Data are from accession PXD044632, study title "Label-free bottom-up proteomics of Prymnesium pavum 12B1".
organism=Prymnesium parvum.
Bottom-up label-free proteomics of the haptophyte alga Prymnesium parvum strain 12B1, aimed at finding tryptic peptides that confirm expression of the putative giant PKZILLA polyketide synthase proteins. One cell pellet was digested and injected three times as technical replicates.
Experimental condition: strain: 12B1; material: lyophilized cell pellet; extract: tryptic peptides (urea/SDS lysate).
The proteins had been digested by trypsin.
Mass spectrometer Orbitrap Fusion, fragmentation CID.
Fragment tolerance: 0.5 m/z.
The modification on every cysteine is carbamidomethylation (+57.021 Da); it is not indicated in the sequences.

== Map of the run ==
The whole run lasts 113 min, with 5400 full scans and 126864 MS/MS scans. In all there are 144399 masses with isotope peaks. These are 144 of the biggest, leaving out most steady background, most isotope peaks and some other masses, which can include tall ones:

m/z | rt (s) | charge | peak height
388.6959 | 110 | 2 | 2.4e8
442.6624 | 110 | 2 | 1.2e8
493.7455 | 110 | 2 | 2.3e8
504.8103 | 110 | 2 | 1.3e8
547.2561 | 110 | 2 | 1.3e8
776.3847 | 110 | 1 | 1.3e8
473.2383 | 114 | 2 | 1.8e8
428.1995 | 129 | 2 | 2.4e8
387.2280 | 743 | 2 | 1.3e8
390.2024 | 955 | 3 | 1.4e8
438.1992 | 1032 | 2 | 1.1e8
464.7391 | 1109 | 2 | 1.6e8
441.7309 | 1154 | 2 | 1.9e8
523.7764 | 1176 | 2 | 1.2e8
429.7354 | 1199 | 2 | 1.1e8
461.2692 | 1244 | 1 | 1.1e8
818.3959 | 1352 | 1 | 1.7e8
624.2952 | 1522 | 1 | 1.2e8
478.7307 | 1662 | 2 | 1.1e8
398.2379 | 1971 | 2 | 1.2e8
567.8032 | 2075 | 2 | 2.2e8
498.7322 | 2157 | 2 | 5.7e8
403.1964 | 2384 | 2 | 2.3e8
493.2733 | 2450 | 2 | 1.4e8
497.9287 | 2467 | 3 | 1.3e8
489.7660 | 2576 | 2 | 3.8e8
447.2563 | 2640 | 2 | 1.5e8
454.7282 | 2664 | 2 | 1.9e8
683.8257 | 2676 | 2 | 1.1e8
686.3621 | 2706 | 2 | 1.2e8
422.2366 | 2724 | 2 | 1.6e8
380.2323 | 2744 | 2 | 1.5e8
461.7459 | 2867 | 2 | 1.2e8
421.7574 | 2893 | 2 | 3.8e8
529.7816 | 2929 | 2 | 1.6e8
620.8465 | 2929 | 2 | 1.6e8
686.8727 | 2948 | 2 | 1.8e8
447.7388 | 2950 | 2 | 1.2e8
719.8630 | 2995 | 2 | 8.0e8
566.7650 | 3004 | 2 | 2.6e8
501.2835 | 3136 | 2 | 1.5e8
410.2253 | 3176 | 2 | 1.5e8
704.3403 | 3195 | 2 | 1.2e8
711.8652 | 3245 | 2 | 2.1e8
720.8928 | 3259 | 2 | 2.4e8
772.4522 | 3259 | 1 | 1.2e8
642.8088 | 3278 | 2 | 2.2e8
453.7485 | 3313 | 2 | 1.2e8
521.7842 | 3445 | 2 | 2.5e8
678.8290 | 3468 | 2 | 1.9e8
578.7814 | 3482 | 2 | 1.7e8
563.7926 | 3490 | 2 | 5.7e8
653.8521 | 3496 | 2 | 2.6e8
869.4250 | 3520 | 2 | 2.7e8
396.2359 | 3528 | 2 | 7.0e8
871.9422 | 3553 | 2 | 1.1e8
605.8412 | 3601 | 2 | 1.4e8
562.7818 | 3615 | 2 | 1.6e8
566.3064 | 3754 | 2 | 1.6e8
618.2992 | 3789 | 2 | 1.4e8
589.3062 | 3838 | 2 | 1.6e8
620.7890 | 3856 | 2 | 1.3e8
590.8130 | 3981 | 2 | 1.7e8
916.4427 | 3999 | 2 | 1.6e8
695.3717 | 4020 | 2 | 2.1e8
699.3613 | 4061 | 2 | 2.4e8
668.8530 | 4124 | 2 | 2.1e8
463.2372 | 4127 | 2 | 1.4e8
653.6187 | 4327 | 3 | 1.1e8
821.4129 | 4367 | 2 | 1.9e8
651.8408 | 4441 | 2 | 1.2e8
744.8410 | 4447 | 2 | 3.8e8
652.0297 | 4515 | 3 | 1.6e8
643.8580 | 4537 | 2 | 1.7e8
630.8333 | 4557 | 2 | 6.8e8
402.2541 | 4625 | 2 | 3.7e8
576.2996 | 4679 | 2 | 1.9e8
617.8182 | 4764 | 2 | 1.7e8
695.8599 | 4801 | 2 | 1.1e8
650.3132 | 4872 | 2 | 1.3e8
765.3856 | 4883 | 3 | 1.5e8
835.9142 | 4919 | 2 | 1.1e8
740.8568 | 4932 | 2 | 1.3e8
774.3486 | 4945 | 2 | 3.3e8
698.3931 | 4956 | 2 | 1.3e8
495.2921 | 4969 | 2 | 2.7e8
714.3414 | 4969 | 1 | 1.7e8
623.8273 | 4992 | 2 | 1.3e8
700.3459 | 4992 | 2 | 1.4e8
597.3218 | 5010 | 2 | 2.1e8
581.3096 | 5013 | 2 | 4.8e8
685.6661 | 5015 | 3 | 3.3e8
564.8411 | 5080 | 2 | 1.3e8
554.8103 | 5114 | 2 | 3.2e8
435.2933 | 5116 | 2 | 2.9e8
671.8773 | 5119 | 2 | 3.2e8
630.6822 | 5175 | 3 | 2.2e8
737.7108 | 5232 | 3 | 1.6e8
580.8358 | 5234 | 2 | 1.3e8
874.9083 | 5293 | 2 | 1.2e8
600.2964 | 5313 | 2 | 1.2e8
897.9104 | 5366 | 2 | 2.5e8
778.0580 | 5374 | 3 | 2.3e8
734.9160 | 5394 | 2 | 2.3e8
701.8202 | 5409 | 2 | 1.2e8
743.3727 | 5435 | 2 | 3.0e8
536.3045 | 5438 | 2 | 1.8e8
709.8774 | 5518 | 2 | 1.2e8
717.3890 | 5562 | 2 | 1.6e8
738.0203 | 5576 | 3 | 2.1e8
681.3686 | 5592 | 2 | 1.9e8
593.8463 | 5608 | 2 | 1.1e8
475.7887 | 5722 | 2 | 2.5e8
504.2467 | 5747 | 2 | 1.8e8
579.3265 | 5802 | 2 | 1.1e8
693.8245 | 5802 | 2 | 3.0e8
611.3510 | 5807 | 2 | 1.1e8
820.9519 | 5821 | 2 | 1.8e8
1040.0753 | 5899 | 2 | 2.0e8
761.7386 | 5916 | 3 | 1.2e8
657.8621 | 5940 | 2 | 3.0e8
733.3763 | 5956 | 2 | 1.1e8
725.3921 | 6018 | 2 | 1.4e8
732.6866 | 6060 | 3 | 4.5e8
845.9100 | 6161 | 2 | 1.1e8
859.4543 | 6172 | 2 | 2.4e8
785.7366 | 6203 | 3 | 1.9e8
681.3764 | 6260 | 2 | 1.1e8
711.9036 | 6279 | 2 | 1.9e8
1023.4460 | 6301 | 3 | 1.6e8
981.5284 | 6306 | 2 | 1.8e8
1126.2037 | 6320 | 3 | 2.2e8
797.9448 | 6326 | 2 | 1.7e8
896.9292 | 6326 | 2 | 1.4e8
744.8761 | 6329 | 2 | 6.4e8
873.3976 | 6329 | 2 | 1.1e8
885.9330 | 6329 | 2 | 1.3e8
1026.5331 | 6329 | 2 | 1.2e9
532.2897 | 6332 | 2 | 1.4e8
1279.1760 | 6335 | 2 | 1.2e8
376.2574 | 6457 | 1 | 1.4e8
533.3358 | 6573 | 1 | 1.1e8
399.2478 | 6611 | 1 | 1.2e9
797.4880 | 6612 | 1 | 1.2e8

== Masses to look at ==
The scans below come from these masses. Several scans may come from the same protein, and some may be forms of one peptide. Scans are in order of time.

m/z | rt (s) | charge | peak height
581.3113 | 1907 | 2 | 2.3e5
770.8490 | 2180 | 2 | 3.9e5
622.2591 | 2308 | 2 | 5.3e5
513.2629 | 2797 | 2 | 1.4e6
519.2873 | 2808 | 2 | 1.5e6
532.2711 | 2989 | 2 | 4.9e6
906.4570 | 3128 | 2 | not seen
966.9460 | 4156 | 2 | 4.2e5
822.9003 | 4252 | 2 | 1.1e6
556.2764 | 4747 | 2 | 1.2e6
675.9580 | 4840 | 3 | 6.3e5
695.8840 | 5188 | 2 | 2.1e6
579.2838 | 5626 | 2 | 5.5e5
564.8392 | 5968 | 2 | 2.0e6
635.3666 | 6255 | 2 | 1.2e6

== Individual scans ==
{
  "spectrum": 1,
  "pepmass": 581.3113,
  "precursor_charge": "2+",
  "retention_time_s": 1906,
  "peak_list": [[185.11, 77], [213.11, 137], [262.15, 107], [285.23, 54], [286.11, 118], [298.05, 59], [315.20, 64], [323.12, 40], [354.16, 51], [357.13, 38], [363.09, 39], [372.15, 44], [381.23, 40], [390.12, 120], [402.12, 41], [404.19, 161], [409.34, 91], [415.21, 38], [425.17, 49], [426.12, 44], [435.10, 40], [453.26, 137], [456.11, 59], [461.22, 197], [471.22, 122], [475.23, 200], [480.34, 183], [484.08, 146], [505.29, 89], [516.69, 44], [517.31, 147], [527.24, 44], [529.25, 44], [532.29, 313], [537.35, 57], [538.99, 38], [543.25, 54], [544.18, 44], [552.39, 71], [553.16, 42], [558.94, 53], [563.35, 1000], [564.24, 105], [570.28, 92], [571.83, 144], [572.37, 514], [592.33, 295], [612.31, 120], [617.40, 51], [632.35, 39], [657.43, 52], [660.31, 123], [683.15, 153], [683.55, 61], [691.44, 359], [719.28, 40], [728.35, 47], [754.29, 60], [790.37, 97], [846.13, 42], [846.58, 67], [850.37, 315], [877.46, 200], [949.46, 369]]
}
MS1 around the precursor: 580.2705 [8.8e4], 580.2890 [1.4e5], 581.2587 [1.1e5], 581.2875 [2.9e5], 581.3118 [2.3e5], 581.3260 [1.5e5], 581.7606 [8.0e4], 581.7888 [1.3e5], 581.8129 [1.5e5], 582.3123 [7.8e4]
What each peak is: {"precursor-H2O^2": 572.37, "y_6": 691.44, "y_5": 592.33, "y_8": 877.46, "y_3": 404.19, "b_5-H2O": 453.26, "b_5": 471.22, "y_2-NH3": 286.11, "y_7": 790.37, "b_6": 570.28, "y_4": 505.29, "b_6-H2O": 552.39, "b_7": 657.43, "b_4-H2O": 354.16, "b_4": 372.15}
Putative peptide: ANVSVVSTTQR
Match confidence: 99%
Protein: Association with the SNF1 complex (ASC) domain-containing protein (AB1Y20_016648, A0AB34IDC8)

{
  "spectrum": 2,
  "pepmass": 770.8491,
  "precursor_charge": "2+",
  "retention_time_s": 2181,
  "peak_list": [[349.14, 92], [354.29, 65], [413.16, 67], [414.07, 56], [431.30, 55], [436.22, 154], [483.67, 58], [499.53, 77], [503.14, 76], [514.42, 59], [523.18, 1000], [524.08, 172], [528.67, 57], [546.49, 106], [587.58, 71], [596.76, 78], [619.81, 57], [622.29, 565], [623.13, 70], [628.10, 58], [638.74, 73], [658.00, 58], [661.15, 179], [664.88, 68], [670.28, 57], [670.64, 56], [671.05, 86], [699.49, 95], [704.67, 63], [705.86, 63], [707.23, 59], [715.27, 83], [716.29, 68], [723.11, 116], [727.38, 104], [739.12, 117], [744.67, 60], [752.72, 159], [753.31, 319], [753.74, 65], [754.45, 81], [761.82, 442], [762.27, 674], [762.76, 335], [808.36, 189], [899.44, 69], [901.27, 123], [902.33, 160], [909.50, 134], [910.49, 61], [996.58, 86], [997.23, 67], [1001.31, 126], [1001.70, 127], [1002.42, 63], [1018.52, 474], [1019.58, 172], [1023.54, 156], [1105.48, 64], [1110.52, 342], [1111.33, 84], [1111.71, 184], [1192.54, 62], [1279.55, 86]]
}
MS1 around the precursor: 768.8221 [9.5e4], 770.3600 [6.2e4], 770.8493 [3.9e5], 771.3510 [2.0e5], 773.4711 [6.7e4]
What each peak is: {"y_5": 523.18, "precursor-H2O^2": 762.27, "y_6": 622.29, "b_9": 1018.52, "y_10": 1110.52, "y_7": 808.36, "b_9 isotope": 1019.58, "y_5 isotope": 524.08, "b_8-NH3": 902.33, "y_9": 1023.54, "y_4": 436.22, "y_8": 909.50, "y_13^2": 727.38, "y_3": 349.14, "b_12": 1279.55, "y_10 isotope": 1111.33, "b_7-H2O": 715.27, "y_6 isotope": 623.13, "b_4-H2O": 413.16, "b_10": 1105.48, "b_11": 1192.54, "y_8 isotope": 910.49, "y_12^2": 670.28, "y_11^2": 619.81, "b_4": 431.30}
Putative peptide: SNTQSNTWVSSSSR
Match confidence: 99%
Protein: Integrin alpha-2 domain-containing protein (AB1Y20_017325, A0AB34JKY4)

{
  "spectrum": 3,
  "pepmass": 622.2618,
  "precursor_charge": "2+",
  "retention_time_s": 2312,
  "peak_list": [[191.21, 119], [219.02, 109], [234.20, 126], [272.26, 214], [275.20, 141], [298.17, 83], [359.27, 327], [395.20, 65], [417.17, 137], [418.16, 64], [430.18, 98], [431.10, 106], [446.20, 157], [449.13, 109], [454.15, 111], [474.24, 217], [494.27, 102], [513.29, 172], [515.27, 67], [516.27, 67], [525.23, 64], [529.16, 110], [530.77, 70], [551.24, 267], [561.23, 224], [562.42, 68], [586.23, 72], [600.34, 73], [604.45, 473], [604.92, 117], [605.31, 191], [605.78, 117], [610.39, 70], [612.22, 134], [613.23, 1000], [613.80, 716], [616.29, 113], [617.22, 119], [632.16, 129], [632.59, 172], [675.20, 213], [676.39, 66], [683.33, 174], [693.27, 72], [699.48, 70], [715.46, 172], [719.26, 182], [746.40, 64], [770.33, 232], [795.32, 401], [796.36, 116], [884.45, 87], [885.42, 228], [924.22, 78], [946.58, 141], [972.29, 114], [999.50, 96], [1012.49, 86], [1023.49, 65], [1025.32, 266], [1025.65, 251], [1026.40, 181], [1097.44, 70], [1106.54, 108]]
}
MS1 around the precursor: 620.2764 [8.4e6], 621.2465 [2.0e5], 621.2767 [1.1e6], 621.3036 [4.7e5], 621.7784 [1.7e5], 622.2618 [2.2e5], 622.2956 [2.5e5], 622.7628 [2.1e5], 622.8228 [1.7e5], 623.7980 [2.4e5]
What each peak is: {"precursor-H2O^2": 613.23, "y_7": 795.32, "y_3": 359.27, "y_9": 1025.32, "b_8": 885.42, "y_5": 561.23, "y_2": 272.26, "b_6": 683.33, "y_9^2": 513.29, "y_6": 632.59, "y_4": 446.20, "b_5": 612.22, "a_2": 191.21, "y_7 isotope": 796.36, "b_9": 972.29, "b_4": 449.13, "b_2": 219.02, "b_4-H2O": 431.10, "y_5 isotope": 562.42}
Putative peptide: SMTEYADSSPR
Match confidence: 99%
Protein: EF-hand domain-containing protein (AB1Y20_000849, A0AB34KAX5)

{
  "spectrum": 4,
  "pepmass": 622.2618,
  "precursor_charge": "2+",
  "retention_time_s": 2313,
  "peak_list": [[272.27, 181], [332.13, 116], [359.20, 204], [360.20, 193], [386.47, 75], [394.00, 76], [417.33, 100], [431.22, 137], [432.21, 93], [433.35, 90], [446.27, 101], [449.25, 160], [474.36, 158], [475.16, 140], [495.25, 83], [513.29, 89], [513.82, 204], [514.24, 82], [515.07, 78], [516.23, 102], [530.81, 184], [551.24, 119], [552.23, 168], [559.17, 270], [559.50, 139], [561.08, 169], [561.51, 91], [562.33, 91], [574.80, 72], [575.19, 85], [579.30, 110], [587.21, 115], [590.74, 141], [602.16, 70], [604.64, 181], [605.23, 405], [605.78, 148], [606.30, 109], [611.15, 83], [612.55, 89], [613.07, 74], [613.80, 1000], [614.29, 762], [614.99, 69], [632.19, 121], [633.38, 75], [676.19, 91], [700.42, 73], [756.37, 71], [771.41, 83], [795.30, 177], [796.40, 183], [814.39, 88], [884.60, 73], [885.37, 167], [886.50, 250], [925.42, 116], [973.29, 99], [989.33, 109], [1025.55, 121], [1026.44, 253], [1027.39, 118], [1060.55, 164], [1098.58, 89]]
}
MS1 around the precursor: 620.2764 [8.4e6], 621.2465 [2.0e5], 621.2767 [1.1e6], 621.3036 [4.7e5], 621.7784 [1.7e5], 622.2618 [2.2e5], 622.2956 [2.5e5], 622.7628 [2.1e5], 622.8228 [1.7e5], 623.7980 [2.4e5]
Same precursor as scan 3 and at about the same time. Shared peaks include scan 3's y_2, y_3, y_4, y_5, y_6, y_7, y_9 and y_9^2.
What each peak is: {"y_3": 359.20, "y_2": 272.27, "y_7": 795.30, "y_5": 561.08, "b_8": 885.37, "b_4": 449.25, "b_4-H2O": 431.22, "y_6": 632.19, "y_9": 1025.55, "y_4": 446.27, "y_9^2": 513.29}
Putative peptide: SMTEYADSSPR
Match confidence: 99%
Protein: EF-hand domain-containing protein (AB1Y20_000849, A0AB34KAX5)

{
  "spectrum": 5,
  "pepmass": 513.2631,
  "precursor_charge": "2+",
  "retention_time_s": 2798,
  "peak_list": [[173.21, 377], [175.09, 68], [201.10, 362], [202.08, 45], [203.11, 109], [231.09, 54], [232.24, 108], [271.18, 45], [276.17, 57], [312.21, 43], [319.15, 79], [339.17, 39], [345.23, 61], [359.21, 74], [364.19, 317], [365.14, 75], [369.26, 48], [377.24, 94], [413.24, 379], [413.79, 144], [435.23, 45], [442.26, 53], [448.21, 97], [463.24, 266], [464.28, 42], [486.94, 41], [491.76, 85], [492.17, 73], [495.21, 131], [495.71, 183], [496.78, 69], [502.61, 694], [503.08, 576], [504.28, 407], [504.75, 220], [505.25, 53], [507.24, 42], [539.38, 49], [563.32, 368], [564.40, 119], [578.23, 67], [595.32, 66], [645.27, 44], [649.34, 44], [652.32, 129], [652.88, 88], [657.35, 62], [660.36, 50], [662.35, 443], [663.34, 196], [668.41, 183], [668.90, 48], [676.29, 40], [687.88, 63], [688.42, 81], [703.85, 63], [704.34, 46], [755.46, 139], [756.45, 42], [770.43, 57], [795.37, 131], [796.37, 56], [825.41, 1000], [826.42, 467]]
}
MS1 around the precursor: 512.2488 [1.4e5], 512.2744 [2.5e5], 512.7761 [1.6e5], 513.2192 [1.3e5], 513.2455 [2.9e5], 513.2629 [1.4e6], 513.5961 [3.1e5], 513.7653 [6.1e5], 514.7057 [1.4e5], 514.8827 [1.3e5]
What each peak is: {"y_7": 825.41, "y_7 isotope": 826.42, "y_6": 662.35, "y_7^2": 413.24, "a_2": 173.21, "y_5": 563.32, "b_2": 201.10, "b_3": 364.19, "b_4": 463.24, "y_6 isotope": 663.34, "y_5 isotope": 564.40, "y_4": 448.21, "y_3": 377.24, "b_3 isotope": 365.14, "y_3-H2O": 359.21, "y_1": 175.09, "b_5": 578.23, "y_2": 276.17, "a_4": 435.23, "y_6-NH3": 645.27, "b_6": 649.34, "b_4 isotope": 464.28}
Putative peptide: SLYVDATTR
Match confidence: 99%
Protein: UDP-galactose transporter (AB1Y20_014258, A0AB34IFT2)

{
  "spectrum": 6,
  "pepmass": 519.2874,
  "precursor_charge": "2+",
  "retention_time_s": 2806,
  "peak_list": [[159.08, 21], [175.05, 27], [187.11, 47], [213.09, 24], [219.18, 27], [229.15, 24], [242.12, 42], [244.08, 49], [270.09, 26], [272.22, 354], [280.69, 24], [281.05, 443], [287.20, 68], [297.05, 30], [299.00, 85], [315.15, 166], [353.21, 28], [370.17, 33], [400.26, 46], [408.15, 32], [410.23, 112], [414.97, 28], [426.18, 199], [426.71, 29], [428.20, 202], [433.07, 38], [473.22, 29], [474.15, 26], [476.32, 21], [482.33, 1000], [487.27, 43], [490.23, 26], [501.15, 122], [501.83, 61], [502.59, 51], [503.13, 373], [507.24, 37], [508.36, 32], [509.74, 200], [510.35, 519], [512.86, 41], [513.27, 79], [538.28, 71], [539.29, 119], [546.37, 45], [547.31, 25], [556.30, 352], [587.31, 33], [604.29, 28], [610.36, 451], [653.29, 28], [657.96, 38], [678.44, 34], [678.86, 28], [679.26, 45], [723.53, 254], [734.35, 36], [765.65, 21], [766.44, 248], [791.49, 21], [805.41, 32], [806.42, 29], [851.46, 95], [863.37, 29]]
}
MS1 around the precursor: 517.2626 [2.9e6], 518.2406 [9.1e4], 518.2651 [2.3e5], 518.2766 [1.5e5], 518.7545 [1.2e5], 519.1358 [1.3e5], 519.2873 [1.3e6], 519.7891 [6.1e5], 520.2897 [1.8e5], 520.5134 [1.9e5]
What each peak is: {"y_4": 482.33, "precursor-H2O^2": 510.35, "y_5": 610.36, "y_2": 272.22, "b_6": 556.30, "y_6": 723.53, "b_8": 766.44, "b_5": 428.20, "y_8^2": 426.18, "b_4": 315.15, "b_6-NH3": 539.29, "b_5-H2O": 410.23, "y_8": 851.46, "b_6-H2O": 538.28, "a_4": 287.20, "b_3": 244.08, "b_2": 187.11, "a_5": 400.26, "b_4-H2O": 297.05, "b_7": 653.29, "y_1": 175.05, "a_2": 159.08}
Putative peptide: GEGALQPIPR
Match confidence: 99%
Protein: Tyrosine specific protein phosphatases domain-containing protein (AB1Y20_009876, A0AB34K5I1)

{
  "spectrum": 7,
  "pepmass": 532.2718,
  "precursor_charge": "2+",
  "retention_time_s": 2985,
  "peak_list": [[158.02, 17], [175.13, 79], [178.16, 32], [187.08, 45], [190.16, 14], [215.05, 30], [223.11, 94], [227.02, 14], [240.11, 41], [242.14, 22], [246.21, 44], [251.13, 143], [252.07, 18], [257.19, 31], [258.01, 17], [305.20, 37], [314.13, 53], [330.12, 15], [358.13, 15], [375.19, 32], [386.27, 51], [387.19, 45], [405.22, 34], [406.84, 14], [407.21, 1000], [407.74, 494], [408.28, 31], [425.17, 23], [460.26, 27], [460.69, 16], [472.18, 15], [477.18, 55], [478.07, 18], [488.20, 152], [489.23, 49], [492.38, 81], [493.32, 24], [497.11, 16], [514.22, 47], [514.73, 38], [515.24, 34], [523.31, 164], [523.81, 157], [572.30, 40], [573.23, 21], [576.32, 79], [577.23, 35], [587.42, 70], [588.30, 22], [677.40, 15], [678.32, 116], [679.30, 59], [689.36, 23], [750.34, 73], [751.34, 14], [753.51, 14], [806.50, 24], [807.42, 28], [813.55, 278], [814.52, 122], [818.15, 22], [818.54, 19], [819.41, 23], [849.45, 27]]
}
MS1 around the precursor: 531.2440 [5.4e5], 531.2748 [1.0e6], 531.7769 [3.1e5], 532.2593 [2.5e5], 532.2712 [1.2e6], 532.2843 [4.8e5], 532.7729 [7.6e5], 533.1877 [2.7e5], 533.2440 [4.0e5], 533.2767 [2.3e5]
What each peak is: {"y_7^2": 407.21, "y_7": 813.55, "precursor-H2O^2": 523.31, "y_4": 488.20, "b_2": 251.13, "y_7 isotope": 814.52, "a_2": 223.11, "b_5": 576.32, "y_1": 175.13, "y_5": 587.42, "b_4": 477.18, "y_4 isotope": 489.23, "y_2": 246.21, "b_5 isotope": 577.23, "y_3": 375.19, "b_6": 689.36, "y_5 isotope": 588.30, "b_4 isotope": 478.07}
Putative peptide: YSPEVIEAR
Match confidence: 99%
Protein: PX domain-containing protein (AB1Y20_005822, A0AB34J425)

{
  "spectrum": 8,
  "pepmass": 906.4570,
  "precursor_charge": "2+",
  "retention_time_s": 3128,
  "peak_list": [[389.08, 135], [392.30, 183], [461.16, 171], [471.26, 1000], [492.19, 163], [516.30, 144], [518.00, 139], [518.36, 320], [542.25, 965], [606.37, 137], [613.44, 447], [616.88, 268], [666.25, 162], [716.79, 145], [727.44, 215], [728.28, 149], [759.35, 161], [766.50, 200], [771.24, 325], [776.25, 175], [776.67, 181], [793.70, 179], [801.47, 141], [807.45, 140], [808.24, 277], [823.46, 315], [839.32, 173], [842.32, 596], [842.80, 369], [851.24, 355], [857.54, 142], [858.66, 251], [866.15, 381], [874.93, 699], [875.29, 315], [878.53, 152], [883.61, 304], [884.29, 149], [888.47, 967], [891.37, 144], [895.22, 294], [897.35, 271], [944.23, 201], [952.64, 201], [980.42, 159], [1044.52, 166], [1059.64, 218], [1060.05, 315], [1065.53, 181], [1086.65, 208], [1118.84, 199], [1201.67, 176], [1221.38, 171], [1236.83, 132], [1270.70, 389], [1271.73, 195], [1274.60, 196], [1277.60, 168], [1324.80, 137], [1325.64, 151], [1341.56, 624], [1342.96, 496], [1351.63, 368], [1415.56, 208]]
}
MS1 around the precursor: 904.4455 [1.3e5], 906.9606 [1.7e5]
What each peak is: {"y_4": 471.26, "y_5": 542.25, "b_13": 1341.56, "y_15^2": 842.32, "y_6": 613.44, "b_12": 1270.70, "y_12": 1351.63, "precursor-H2O^2": 897.35, "b_10": 1086.65, "b_12 isotope": 1271.73, "y_8": 839.32, "b_5": 461.16}
Putative peptide: GAM(+15.99)GQQQQQLLAAPQAR
Match confidence: 90%
Protein: Association with the SNF1 complex (ASC) domain-containing protein (AB1Y20_016648, A0AB34IDC8)

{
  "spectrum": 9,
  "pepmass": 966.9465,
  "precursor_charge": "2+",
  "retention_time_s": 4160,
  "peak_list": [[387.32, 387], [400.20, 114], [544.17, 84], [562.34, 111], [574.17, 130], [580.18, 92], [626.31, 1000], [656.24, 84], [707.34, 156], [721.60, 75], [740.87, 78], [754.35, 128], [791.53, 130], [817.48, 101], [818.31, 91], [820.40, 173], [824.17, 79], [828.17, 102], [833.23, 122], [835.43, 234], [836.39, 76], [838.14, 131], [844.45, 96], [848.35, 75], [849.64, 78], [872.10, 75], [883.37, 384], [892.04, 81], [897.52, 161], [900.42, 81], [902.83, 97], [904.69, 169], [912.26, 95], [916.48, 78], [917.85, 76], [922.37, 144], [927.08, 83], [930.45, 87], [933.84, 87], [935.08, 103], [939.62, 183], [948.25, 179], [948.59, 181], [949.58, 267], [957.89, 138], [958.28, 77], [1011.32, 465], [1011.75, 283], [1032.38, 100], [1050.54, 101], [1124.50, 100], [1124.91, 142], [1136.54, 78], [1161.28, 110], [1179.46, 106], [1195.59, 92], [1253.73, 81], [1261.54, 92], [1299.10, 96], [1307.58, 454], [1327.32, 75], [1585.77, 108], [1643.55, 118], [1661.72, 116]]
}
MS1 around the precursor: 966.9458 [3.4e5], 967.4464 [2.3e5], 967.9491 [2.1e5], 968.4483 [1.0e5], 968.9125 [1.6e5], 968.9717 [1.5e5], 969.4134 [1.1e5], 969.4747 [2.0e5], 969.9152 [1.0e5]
What each peak is: {"y_5": 626.31, "y_9": 1011.32, "b_13": 1307.58, "y_7": 883.37, "b_9": 922.37, "precursor-H2O^2": 957.89, "y_6": 754.35, "b_16": 1661.72, "y_3": 400.20, "b_12": 1179.46, "b_11": 1050.54, "b_11-H2O": 1032.38, "y_10": 1124.50, "y_11": 1195.59, "y_17^2": 916.48, "y_16-H2O^2": 872.10}
Putative peptide: TATSDDFALGAEQPEQPR
Match confidence: 99%
Protein: Integrin alpha-2 domain-containing protein (AB1Y20_017325, A0AB34JKY4)

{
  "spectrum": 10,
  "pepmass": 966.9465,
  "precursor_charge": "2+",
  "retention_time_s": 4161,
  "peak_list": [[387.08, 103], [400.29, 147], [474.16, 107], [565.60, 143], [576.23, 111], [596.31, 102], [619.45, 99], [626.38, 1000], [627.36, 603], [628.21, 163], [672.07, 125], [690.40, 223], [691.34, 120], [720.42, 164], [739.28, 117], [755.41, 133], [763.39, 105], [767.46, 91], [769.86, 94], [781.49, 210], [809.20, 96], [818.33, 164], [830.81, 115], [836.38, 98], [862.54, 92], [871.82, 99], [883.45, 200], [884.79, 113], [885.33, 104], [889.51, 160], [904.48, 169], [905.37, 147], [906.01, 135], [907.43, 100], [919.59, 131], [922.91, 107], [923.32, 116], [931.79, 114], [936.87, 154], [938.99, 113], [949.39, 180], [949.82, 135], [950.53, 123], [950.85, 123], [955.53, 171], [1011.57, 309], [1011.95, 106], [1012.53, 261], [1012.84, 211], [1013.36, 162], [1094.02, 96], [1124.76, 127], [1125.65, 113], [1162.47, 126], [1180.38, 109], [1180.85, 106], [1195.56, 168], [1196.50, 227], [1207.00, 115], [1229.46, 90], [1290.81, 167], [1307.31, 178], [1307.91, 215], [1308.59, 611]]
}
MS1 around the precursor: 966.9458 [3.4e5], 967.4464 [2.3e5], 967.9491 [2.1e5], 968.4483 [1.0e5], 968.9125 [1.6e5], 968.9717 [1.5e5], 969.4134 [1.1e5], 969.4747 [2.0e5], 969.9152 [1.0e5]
Same precursor as scan 9 and at about the same time. Shared peaks include that scan's y_3, y_5, y_7, y_9, y_10 and y_11.
What each peak is: {"y_5": 626.38, "y_9": 1011.57, "y_7": 883.45, "b_9-H2O": 904.48, "y_11": 1195.56, "b_7-H2O or y_13-H2O^2": 720.42, "y_3": 400.29, "y_10": 1124.76, "y_12^2": 672.07, "y_10 isotope": 1125.65}
Putative peptide: TATSDDFALGAEQPEQPR
Match confidence: 90%
Protein: Integrin alpha-2 domain-containing protein (AB1Y20_017325, A0AB34JKY4)

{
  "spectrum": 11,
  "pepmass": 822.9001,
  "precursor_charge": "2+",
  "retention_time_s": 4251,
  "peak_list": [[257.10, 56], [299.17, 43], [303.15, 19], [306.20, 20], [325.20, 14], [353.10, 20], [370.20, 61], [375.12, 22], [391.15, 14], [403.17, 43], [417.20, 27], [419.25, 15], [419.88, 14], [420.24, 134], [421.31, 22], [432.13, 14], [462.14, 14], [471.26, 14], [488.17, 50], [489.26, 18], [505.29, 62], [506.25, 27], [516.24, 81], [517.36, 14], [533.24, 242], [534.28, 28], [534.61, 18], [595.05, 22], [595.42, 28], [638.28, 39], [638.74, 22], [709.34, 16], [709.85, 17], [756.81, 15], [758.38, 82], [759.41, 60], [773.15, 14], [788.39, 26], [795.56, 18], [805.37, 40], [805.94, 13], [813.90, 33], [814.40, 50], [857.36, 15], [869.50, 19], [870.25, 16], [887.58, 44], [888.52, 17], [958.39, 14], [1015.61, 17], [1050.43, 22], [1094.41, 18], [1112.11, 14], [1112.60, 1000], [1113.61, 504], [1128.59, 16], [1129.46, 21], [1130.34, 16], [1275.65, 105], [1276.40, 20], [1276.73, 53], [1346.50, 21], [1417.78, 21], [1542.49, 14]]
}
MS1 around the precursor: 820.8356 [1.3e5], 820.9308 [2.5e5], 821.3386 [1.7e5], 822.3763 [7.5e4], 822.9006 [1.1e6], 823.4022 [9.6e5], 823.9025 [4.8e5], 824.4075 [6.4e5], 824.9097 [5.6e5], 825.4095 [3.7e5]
What each peak is: {"y_9": 1112.60, "y_9 isotope": 1113.61, "b_5": 533.24, "y_10": 1275.65, "y_5": 758.38, "b_5-NH3": 516.24, "a_5": 505.29, "b_4": 370.20, "b_9": 887.58, "b_3": 299.17, "y_10^2": 638.28, "precursor-H2O^2": 813.90, "y_4": 595.42, "b_5 isotope": 534.28, "b_8": 788.39, "b_10": 1050.43, "y_12": 1417.78, "b_9 isotope": 888.52, "b_5-NH3 isotope": 517.36}
Putative peptide: INAAYPGTVYYEQR
Match confidence: 99%
Protein: PX domain-containing protein (AB1Y20_005822, A0AB34J425)

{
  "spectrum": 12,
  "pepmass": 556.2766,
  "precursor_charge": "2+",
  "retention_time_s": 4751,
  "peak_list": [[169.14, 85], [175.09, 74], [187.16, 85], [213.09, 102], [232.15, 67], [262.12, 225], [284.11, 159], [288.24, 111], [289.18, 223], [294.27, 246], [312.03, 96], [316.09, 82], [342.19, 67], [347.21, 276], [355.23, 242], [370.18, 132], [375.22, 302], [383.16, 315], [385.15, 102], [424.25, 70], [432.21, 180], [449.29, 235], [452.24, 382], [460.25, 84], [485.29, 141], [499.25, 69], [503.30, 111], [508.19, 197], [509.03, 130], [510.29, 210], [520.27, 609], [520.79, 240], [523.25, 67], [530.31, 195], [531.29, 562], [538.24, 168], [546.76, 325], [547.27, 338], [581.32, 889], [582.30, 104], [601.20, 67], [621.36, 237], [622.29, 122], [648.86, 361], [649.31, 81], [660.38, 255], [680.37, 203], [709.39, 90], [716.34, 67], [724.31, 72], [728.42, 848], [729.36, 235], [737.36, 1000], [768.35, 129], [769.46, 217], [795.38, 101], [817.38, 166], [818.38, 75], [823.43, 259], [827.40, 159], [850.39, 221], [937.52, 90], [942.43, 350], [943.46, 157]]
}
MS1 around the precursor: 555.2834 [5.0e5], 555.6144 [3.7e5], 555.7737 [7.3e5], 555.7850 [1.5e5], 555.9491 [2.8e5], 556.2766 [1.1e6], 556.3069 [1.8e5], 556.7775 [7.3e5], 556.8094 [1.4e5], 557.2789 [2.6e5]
What each peak is: {"y_7": 737.36, "y_5": 581.32, "b_6": 531.29, "y_4": 452.24, "precursor-H2O^2": 547.27, "b_4": 375.22, "a_4": 347.21, "b_8": 823.43, "b_7": 660.38, "b_3": 262.12, "y_3": 289.18, "y_8": 850.39, "y_6": 680.37, "b_5": 432.21, "a_6": 503.30, "y_5 isotope": 582.30, "a_8": 795.38, "b_10": 937.52, "y_1": 175.09, "y_9^2": 499.25, "y_2": 232.15}
Putative peptide: GGFLGVEYGGR
Match confidence: 99%
Protein: PX domain-containing protein (AB1Y20_005822, A0AB34J425)

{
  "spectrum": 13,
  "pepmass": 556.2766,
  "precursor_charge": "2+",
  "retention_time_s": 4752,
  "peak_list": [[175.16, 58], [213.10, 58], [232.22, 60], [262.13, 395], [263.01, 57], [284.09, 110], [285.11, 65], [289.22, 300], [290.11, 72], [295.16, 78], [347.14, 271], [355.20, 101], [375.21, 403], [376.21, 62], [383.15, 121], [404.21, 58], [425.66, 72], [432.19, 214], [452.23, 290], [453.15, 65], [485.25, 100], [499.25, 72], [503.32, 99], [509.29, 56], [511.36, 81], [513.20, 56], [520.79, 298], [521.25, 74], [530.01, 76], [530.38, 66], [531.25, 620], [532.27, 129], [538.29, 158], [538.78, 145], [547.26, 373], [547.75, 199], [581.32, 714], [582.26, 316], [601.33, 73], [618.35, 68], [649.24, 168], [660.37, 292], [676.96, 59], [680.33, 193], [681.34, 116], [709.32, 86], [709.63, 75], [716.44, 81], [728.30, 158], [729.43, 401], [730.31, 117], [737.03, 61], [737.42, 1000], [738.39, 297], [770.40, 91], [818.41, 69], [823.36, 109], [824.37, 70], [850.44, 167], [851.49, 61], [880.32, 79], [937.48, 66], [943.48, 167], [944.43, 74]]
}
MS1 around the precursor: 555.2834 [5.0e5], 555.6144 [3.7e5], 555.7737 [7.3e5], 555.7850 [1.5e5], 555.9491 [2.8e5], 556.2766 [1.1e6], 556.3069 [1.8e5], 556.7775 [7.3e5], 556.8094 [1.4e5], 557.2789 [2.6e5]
The same precursor as scan 12 and at about the same time. The peaks in common include that scan's y_2, y_3, y_4, y_5, y_6, y_7, y_8 and y_9^2.
What each peak is: {"y_7": 737.42, "y_5": 581.32, "b_6": 531.25, "b_4": 375.21, "b_3": 262.13, "precursor-H2O^2": 547.26, "y_5 isotope": 582.26, "y_3": 289.22, "y_7 isotope": 738.39, "b_7": 660.37, "y_4": 452.23, "a_4": 347.14, "b_5": 432.19, "y_6": 680.33, "y_8": 850.44, "b_6 isotope": 532.27, "b_8": 823.36, "a_6": 503.32, "b_9": 880.32, "y_9^2": 499.25, "b_8 isotope": 824.37, "b_10": 937.48, "y_4 isotope": 453.15, "b_4 isotope": 376.21, "y_8 isotope": 851.49, "y_2": 232.22, "y_1": 175.16, "a_5": 404.21, "b_6-H2O": 513.20}
Putative peptide: GGFLGVEYGGR
Match confidence: 99%
Protein: PX domain-containing protein (AB1Y20_005822, A0AB34J425)

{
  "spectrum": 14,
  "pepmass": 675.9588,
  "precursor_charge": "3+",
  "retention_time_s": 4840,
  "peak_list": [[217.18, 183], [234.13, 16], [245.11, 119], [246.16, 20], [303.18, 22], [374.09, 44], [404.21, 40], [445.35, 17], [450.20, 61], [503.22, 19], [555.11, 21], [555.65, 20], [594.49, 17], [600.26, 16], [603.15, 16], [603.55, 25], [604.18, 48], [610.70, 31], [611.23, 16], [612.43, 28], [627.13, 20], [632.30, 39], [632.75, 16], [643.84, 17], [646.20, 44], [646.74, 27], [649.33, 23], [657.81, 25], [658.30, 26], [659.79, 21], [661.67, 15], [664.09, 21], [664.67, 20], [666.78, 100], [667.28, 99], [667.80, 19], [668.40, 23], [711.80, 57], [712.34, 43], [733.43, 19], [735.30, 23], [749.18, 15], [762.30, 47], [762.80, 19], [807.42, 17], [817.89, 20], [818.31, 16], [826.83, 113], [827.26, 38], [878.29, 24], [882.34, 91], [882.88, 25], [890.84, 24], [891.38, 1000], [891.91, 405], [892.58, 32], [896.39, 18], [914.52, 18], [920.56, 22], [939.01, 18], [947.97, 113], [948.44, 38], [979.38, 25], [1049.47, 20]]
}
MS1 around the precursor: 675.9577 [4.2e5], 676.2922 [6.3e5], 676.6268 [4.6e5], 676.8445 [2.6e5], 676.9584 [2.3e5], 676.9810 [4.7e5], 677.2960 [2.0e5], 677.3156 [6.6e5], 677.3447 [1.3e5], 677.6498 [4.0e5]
What each peak is: {"y_15^2": 891.38, "a_2": 217.18, "b_2": 245.11, "y_14^2": 826.83, "y_16^2": 947.97, "y_15-H2O^2": 882.34, "y_12^2": 711.80, "b_5": 604.18, "y_13^2": 762.30, "y_11^2": 646.20, "b_3": 374.09, "y_10^2": 610.70, "y_7": 878.29, "b_6": 735.30}
Putative peptide: MIEETMAQDVYDMHGQK
Match confidence: 99%
Protein: PX domain-containing protein (AB1Y20_005822, A0AB34J425)

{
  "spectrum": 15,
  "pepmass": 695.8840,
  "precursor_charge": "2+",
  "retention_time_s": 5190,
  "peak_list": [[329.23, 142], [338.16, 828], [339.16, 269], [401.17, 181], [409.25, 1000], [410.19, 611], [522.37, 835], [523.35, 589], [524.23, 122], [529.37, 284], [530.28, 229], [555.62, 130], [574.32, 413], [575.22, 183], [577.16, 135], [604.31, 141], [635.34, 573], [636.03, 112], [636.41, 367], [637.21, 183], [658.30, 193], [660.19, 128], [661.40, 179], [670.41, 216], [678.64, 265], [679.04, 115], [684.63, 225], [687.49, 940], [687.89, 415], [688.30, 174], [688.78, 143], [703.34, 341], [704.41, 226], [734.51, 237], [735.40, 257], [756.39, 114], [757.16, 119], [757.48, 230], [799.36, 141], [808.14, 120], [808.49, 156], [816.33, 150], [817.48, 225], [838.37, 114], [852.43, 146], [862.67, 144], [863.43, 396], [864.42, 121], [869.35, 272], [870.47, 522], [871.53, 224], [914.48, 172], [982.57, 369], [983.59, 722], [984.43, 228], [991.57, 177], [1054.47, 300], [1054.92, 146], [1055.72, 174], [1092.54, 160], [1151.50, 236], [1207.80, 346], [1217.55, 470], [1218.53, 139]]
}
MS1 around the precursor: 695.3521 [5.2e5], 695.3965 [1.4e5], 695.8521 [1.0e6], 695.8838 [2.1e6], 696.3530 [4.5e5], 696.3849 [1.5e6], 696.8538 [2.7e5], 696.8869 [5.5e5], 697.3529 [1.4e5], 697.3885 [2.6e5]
What each peak is: {"y_3": 409.25, "y_4": 522.37, "y_2": 338.16, "y_5": 635.34, "b_9": 982.57, "b_5": 529.37, "b_8": 869.35, "y_6": 734.51, "b_4": 401.17, "b_8-NH3": 852.43, "y_7": 862.67, "b_7": 756.39}
Putative peptide: ALDTQQVLLAYR
Match confidence: 99%
Protein: PX domain-containing protein (AB1Y20_005822, A0AB34J425)

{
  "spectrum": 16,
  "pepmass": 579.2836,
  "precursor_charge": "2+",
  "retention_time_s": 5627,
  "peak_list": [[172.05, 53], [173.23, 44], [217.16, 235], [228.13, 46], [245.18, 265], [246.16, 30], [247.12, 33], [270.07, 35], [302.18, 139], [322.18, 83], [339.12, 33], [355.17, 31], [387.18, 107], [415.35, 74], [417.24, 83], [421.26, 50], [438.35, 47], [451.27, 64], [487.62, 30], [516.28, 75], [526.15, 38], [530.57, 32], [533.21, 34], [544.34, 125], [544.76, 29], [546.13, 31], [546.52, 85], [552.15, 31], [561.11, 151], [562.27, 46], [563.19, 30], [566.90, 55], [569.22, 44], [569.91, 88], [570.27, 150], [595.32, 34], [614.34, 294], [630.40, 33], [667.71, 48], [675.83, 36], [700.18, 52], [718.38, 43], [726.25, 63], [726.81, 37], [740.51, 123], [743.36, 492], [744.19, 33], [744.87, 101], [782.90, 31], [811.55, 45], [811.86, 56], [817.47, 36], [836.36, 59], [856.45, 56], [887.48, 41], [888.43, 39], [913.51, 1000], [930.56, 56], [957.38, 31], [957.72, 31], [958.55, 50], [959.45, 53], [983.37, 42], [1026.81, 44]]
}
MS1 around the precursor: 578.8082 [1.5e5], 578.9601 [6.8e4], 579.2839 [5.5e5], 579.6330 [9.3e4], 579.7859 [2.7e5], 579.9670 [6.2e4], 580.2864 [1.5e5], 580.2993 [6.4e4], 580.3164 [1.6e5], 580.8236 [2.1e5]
What each peak is: {"y_7": 913.51, "y_5": 743.36, "y_4": 614.34, "b_2": 245.18, "a_2": 217.16, "precursor-H2O^2": 570.27, "b_3": 302.18, "b_5": 544.34, "a_4": 387.18, "y_2": 322.18, "a_5": 516.28, "b_4": 415.35, "y_3": 451.27, "b_7": 836.36, "y_6": 856.45, "y_5 isotope": 744.19}
Putative peptide: MLGLEYEFR
Match confidence: 99%
Protein: PX domain-containing protein (AB1Y20_005822, A0AB34J425)

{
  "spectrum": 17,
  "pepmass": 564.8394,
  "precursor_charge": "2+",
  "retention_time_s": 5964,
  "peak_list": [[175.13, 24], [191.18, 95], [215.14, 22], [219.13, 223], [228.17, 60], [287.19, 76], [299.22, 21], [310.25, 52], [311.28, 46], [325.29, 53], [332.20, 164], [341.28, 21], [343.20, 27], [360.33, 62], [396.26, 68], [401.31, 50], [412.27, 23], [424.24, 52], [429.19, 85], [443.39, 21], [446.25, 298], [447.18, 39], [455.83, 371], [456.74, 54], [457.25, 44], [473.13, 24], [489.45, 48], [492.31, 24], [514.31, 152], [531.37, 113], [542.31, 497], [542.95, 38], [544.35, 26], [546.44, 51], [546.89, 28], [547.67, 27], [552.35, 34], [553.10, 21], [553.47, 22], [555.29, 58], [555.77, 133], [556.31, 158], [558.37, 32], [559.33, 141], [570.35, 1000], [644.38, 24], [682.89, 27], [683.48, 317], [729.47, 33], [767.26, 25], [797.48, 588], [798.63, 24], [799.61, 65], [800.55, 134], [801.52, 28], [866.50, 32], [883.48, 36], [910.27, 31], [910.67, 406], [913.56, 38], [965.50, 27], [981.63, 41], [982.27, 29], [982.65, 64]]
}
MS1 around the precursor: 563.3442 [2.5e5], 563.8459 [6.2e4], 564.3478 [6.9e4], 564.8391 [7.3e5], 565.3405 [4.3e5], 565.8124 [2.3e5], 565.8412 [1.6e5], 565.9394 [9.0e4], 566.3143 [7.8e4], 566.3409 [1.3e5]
What each peak is: {"y_5": 570.35, "y_7": 797.48, "b_5-NH3": 542.31, "y_8": 910.67, "y_8^2": 455.83, "y_6": 683.48, "b_4": 446.25, "b_2": 219.13, "b_3": 332.20, "b_5": 559.33, "precursor-H2O^2": 555.77, "a_5": 531.37, "a_2": 191.18, "b_4-NH3": 429.19, "b_9": 982.65, "y_3": 360.33, "y_2-H2O": 228.17, "y_9": 981.63, "b_4 isotope": 447.18, "b_8": 883.48, "y_5-H2O": 552.35, "b_8-NH3": 866.50, "y_3-NH3": 343.20, "b_9-NH3": 965.50, "y_7 isotope": 798.63}
Putative peptide: FALNLPLNVK
Match confidence: 99%
Protein: PX domain-containing protein (AB1Y20_005822, A0AB34J425)

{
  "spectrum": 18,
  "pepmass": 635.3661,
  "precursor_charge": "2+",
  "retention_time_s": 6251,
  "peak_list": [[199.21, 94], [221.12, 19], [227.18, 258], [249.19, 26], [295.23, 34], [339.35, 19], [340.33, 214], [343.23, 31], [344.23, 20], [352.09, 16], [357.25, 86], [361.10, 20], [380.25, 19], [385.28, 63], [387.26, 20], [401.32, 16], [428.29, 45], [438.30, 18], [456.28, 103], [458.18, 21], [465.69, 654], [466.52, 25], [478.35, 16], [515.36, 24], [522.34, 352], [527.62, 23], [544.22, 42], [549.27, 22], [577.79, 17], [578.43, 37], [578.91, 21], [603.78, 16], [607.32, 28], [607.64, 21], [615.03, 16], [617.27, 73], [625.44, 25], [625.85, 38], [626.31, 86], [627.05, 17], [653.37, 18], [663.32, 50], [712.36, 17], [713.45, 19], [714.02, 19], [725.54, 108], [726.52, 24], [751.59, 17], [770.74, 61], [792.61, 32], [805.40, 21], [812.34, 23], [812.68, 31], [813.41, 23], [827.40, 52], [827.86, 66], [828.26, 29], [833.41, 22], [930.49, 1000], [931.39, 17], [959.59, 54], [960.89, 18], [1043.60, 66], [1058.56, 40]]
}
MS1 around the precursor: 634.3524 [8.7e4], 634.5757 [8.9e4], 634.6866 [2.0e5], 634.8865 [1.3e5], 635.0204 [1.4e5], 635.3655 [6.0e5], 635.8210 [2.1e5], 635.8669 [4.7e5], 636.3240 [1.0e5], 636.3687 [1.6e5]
What each peak is: {"y_8": 930.49, "y_8^2": 465.69, "y_9^2": 522.34, "b_2": 227.18, "b_3": 340.33, "a_2": 199.21, "precursor-H2O^2": 626.31, "y_9": 1043.60, "y_5": 663.32, "y_2-H2O": 343.23, "b_6": 607.32, "y_4": 549.27, "y_7": 833.41, "y_10^2": 578.91, "b_8-NH3": 805.40, "y_2": 361.10, "y_8 isotope": 931.39}
Putative peptide: LLLPGLNTSWR
Match confidence: 99%
Protein: PX domain-containing protein (AB1Y20_005822, A0AB34J425)

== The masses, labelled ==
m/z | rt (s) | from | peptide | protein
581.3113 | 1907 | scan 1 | ANVSVVSTTQR | Association with the SNF1 complex (ASC) domain-containing protein (A0AB34IDC8)
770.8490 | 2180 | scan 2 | SNTQSNTWVSSSSR | Integrin alpha-2 domain-containing protein (A0AB34JKY4)
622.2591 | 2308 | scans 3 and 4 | SMTEYADSSPR | EF-hand domain-containing protein (A0AB34KAX5)
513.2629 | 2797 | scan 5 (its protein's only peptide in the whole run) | SLYVDATTR | UDP-galactose transporter (A0AB34IFT2) (rests on one peptide)
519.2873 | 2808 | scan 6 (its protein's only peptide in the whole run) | GEGALQPIPR | Tyrosine specific protein phosphatases domain-containing protein (A0AB34K5I1) (rests on one peptide)
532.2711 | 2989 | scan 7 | YSPEVIEAR | PX domain-containing protein (A0AB34J425)
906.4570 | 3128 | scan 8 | GAM(+15.99)GQQQQQLLAAPQAR | Association with the SNF1 complex (ASC) domain-containing protein (A0AB34IDC8)
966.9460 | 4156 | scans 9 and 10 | TATSDDFALGAEQPEQPR | Integrin alpha-2 domain-containing protein (A0AB34JKY4)
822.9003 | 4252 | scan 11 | INAAYPGTVYYEQR | PX domain-containing protein (A0AB34J425)
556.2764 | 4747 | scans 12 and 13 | GGFLGVEYGGR | PX domain-containing protein (A0AB34J425)
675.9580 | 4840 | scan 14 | MIEETMAQDVYDMHGQK | PX domain-containing protein (A0AB34J425)
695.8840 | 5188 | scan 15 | ALDTQQVLLAYR | PX domain-containing protein (A0AB34J425)
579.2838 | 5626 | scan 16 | MLGLEYEFR | PX domain-containing protein (A0AB34J425)
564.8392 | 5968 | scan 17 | FALNLPLNVK | PX domain-containing protein (A0AB34J425)
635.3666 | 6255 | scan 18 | LLLPGLNTSWR | PX domain-containing protein (A0AB34J425)

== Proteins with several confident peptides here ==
- Scans 1 and 8: 2 peptides of Association with the SNF1 complex (ASC) domain-containing protein (AB1Y20_016648, A0AB34IDC8). These scans cover residues 198-208 and 233-249 of its 333 residues.
- Scans 2, 9 and 10: 2 peptides of Integrin alpha-2 domain-containing protein (AB1Y20_017325, A0AB34JKY4). These scans cover residues 895-908 and 965-982 of its 1197 residues.
- Scans 7, 11, 12, 13, 14, 15, 16, 17 and 18: 8 peptides of PX domain-containing protein (AB1Y20_005822, A0AB34J425). These scans cover residues 90-98, 186-195, 364-372, 374-384, 499-512, 660-671, 763-773 and 856-872 of its 992 residues.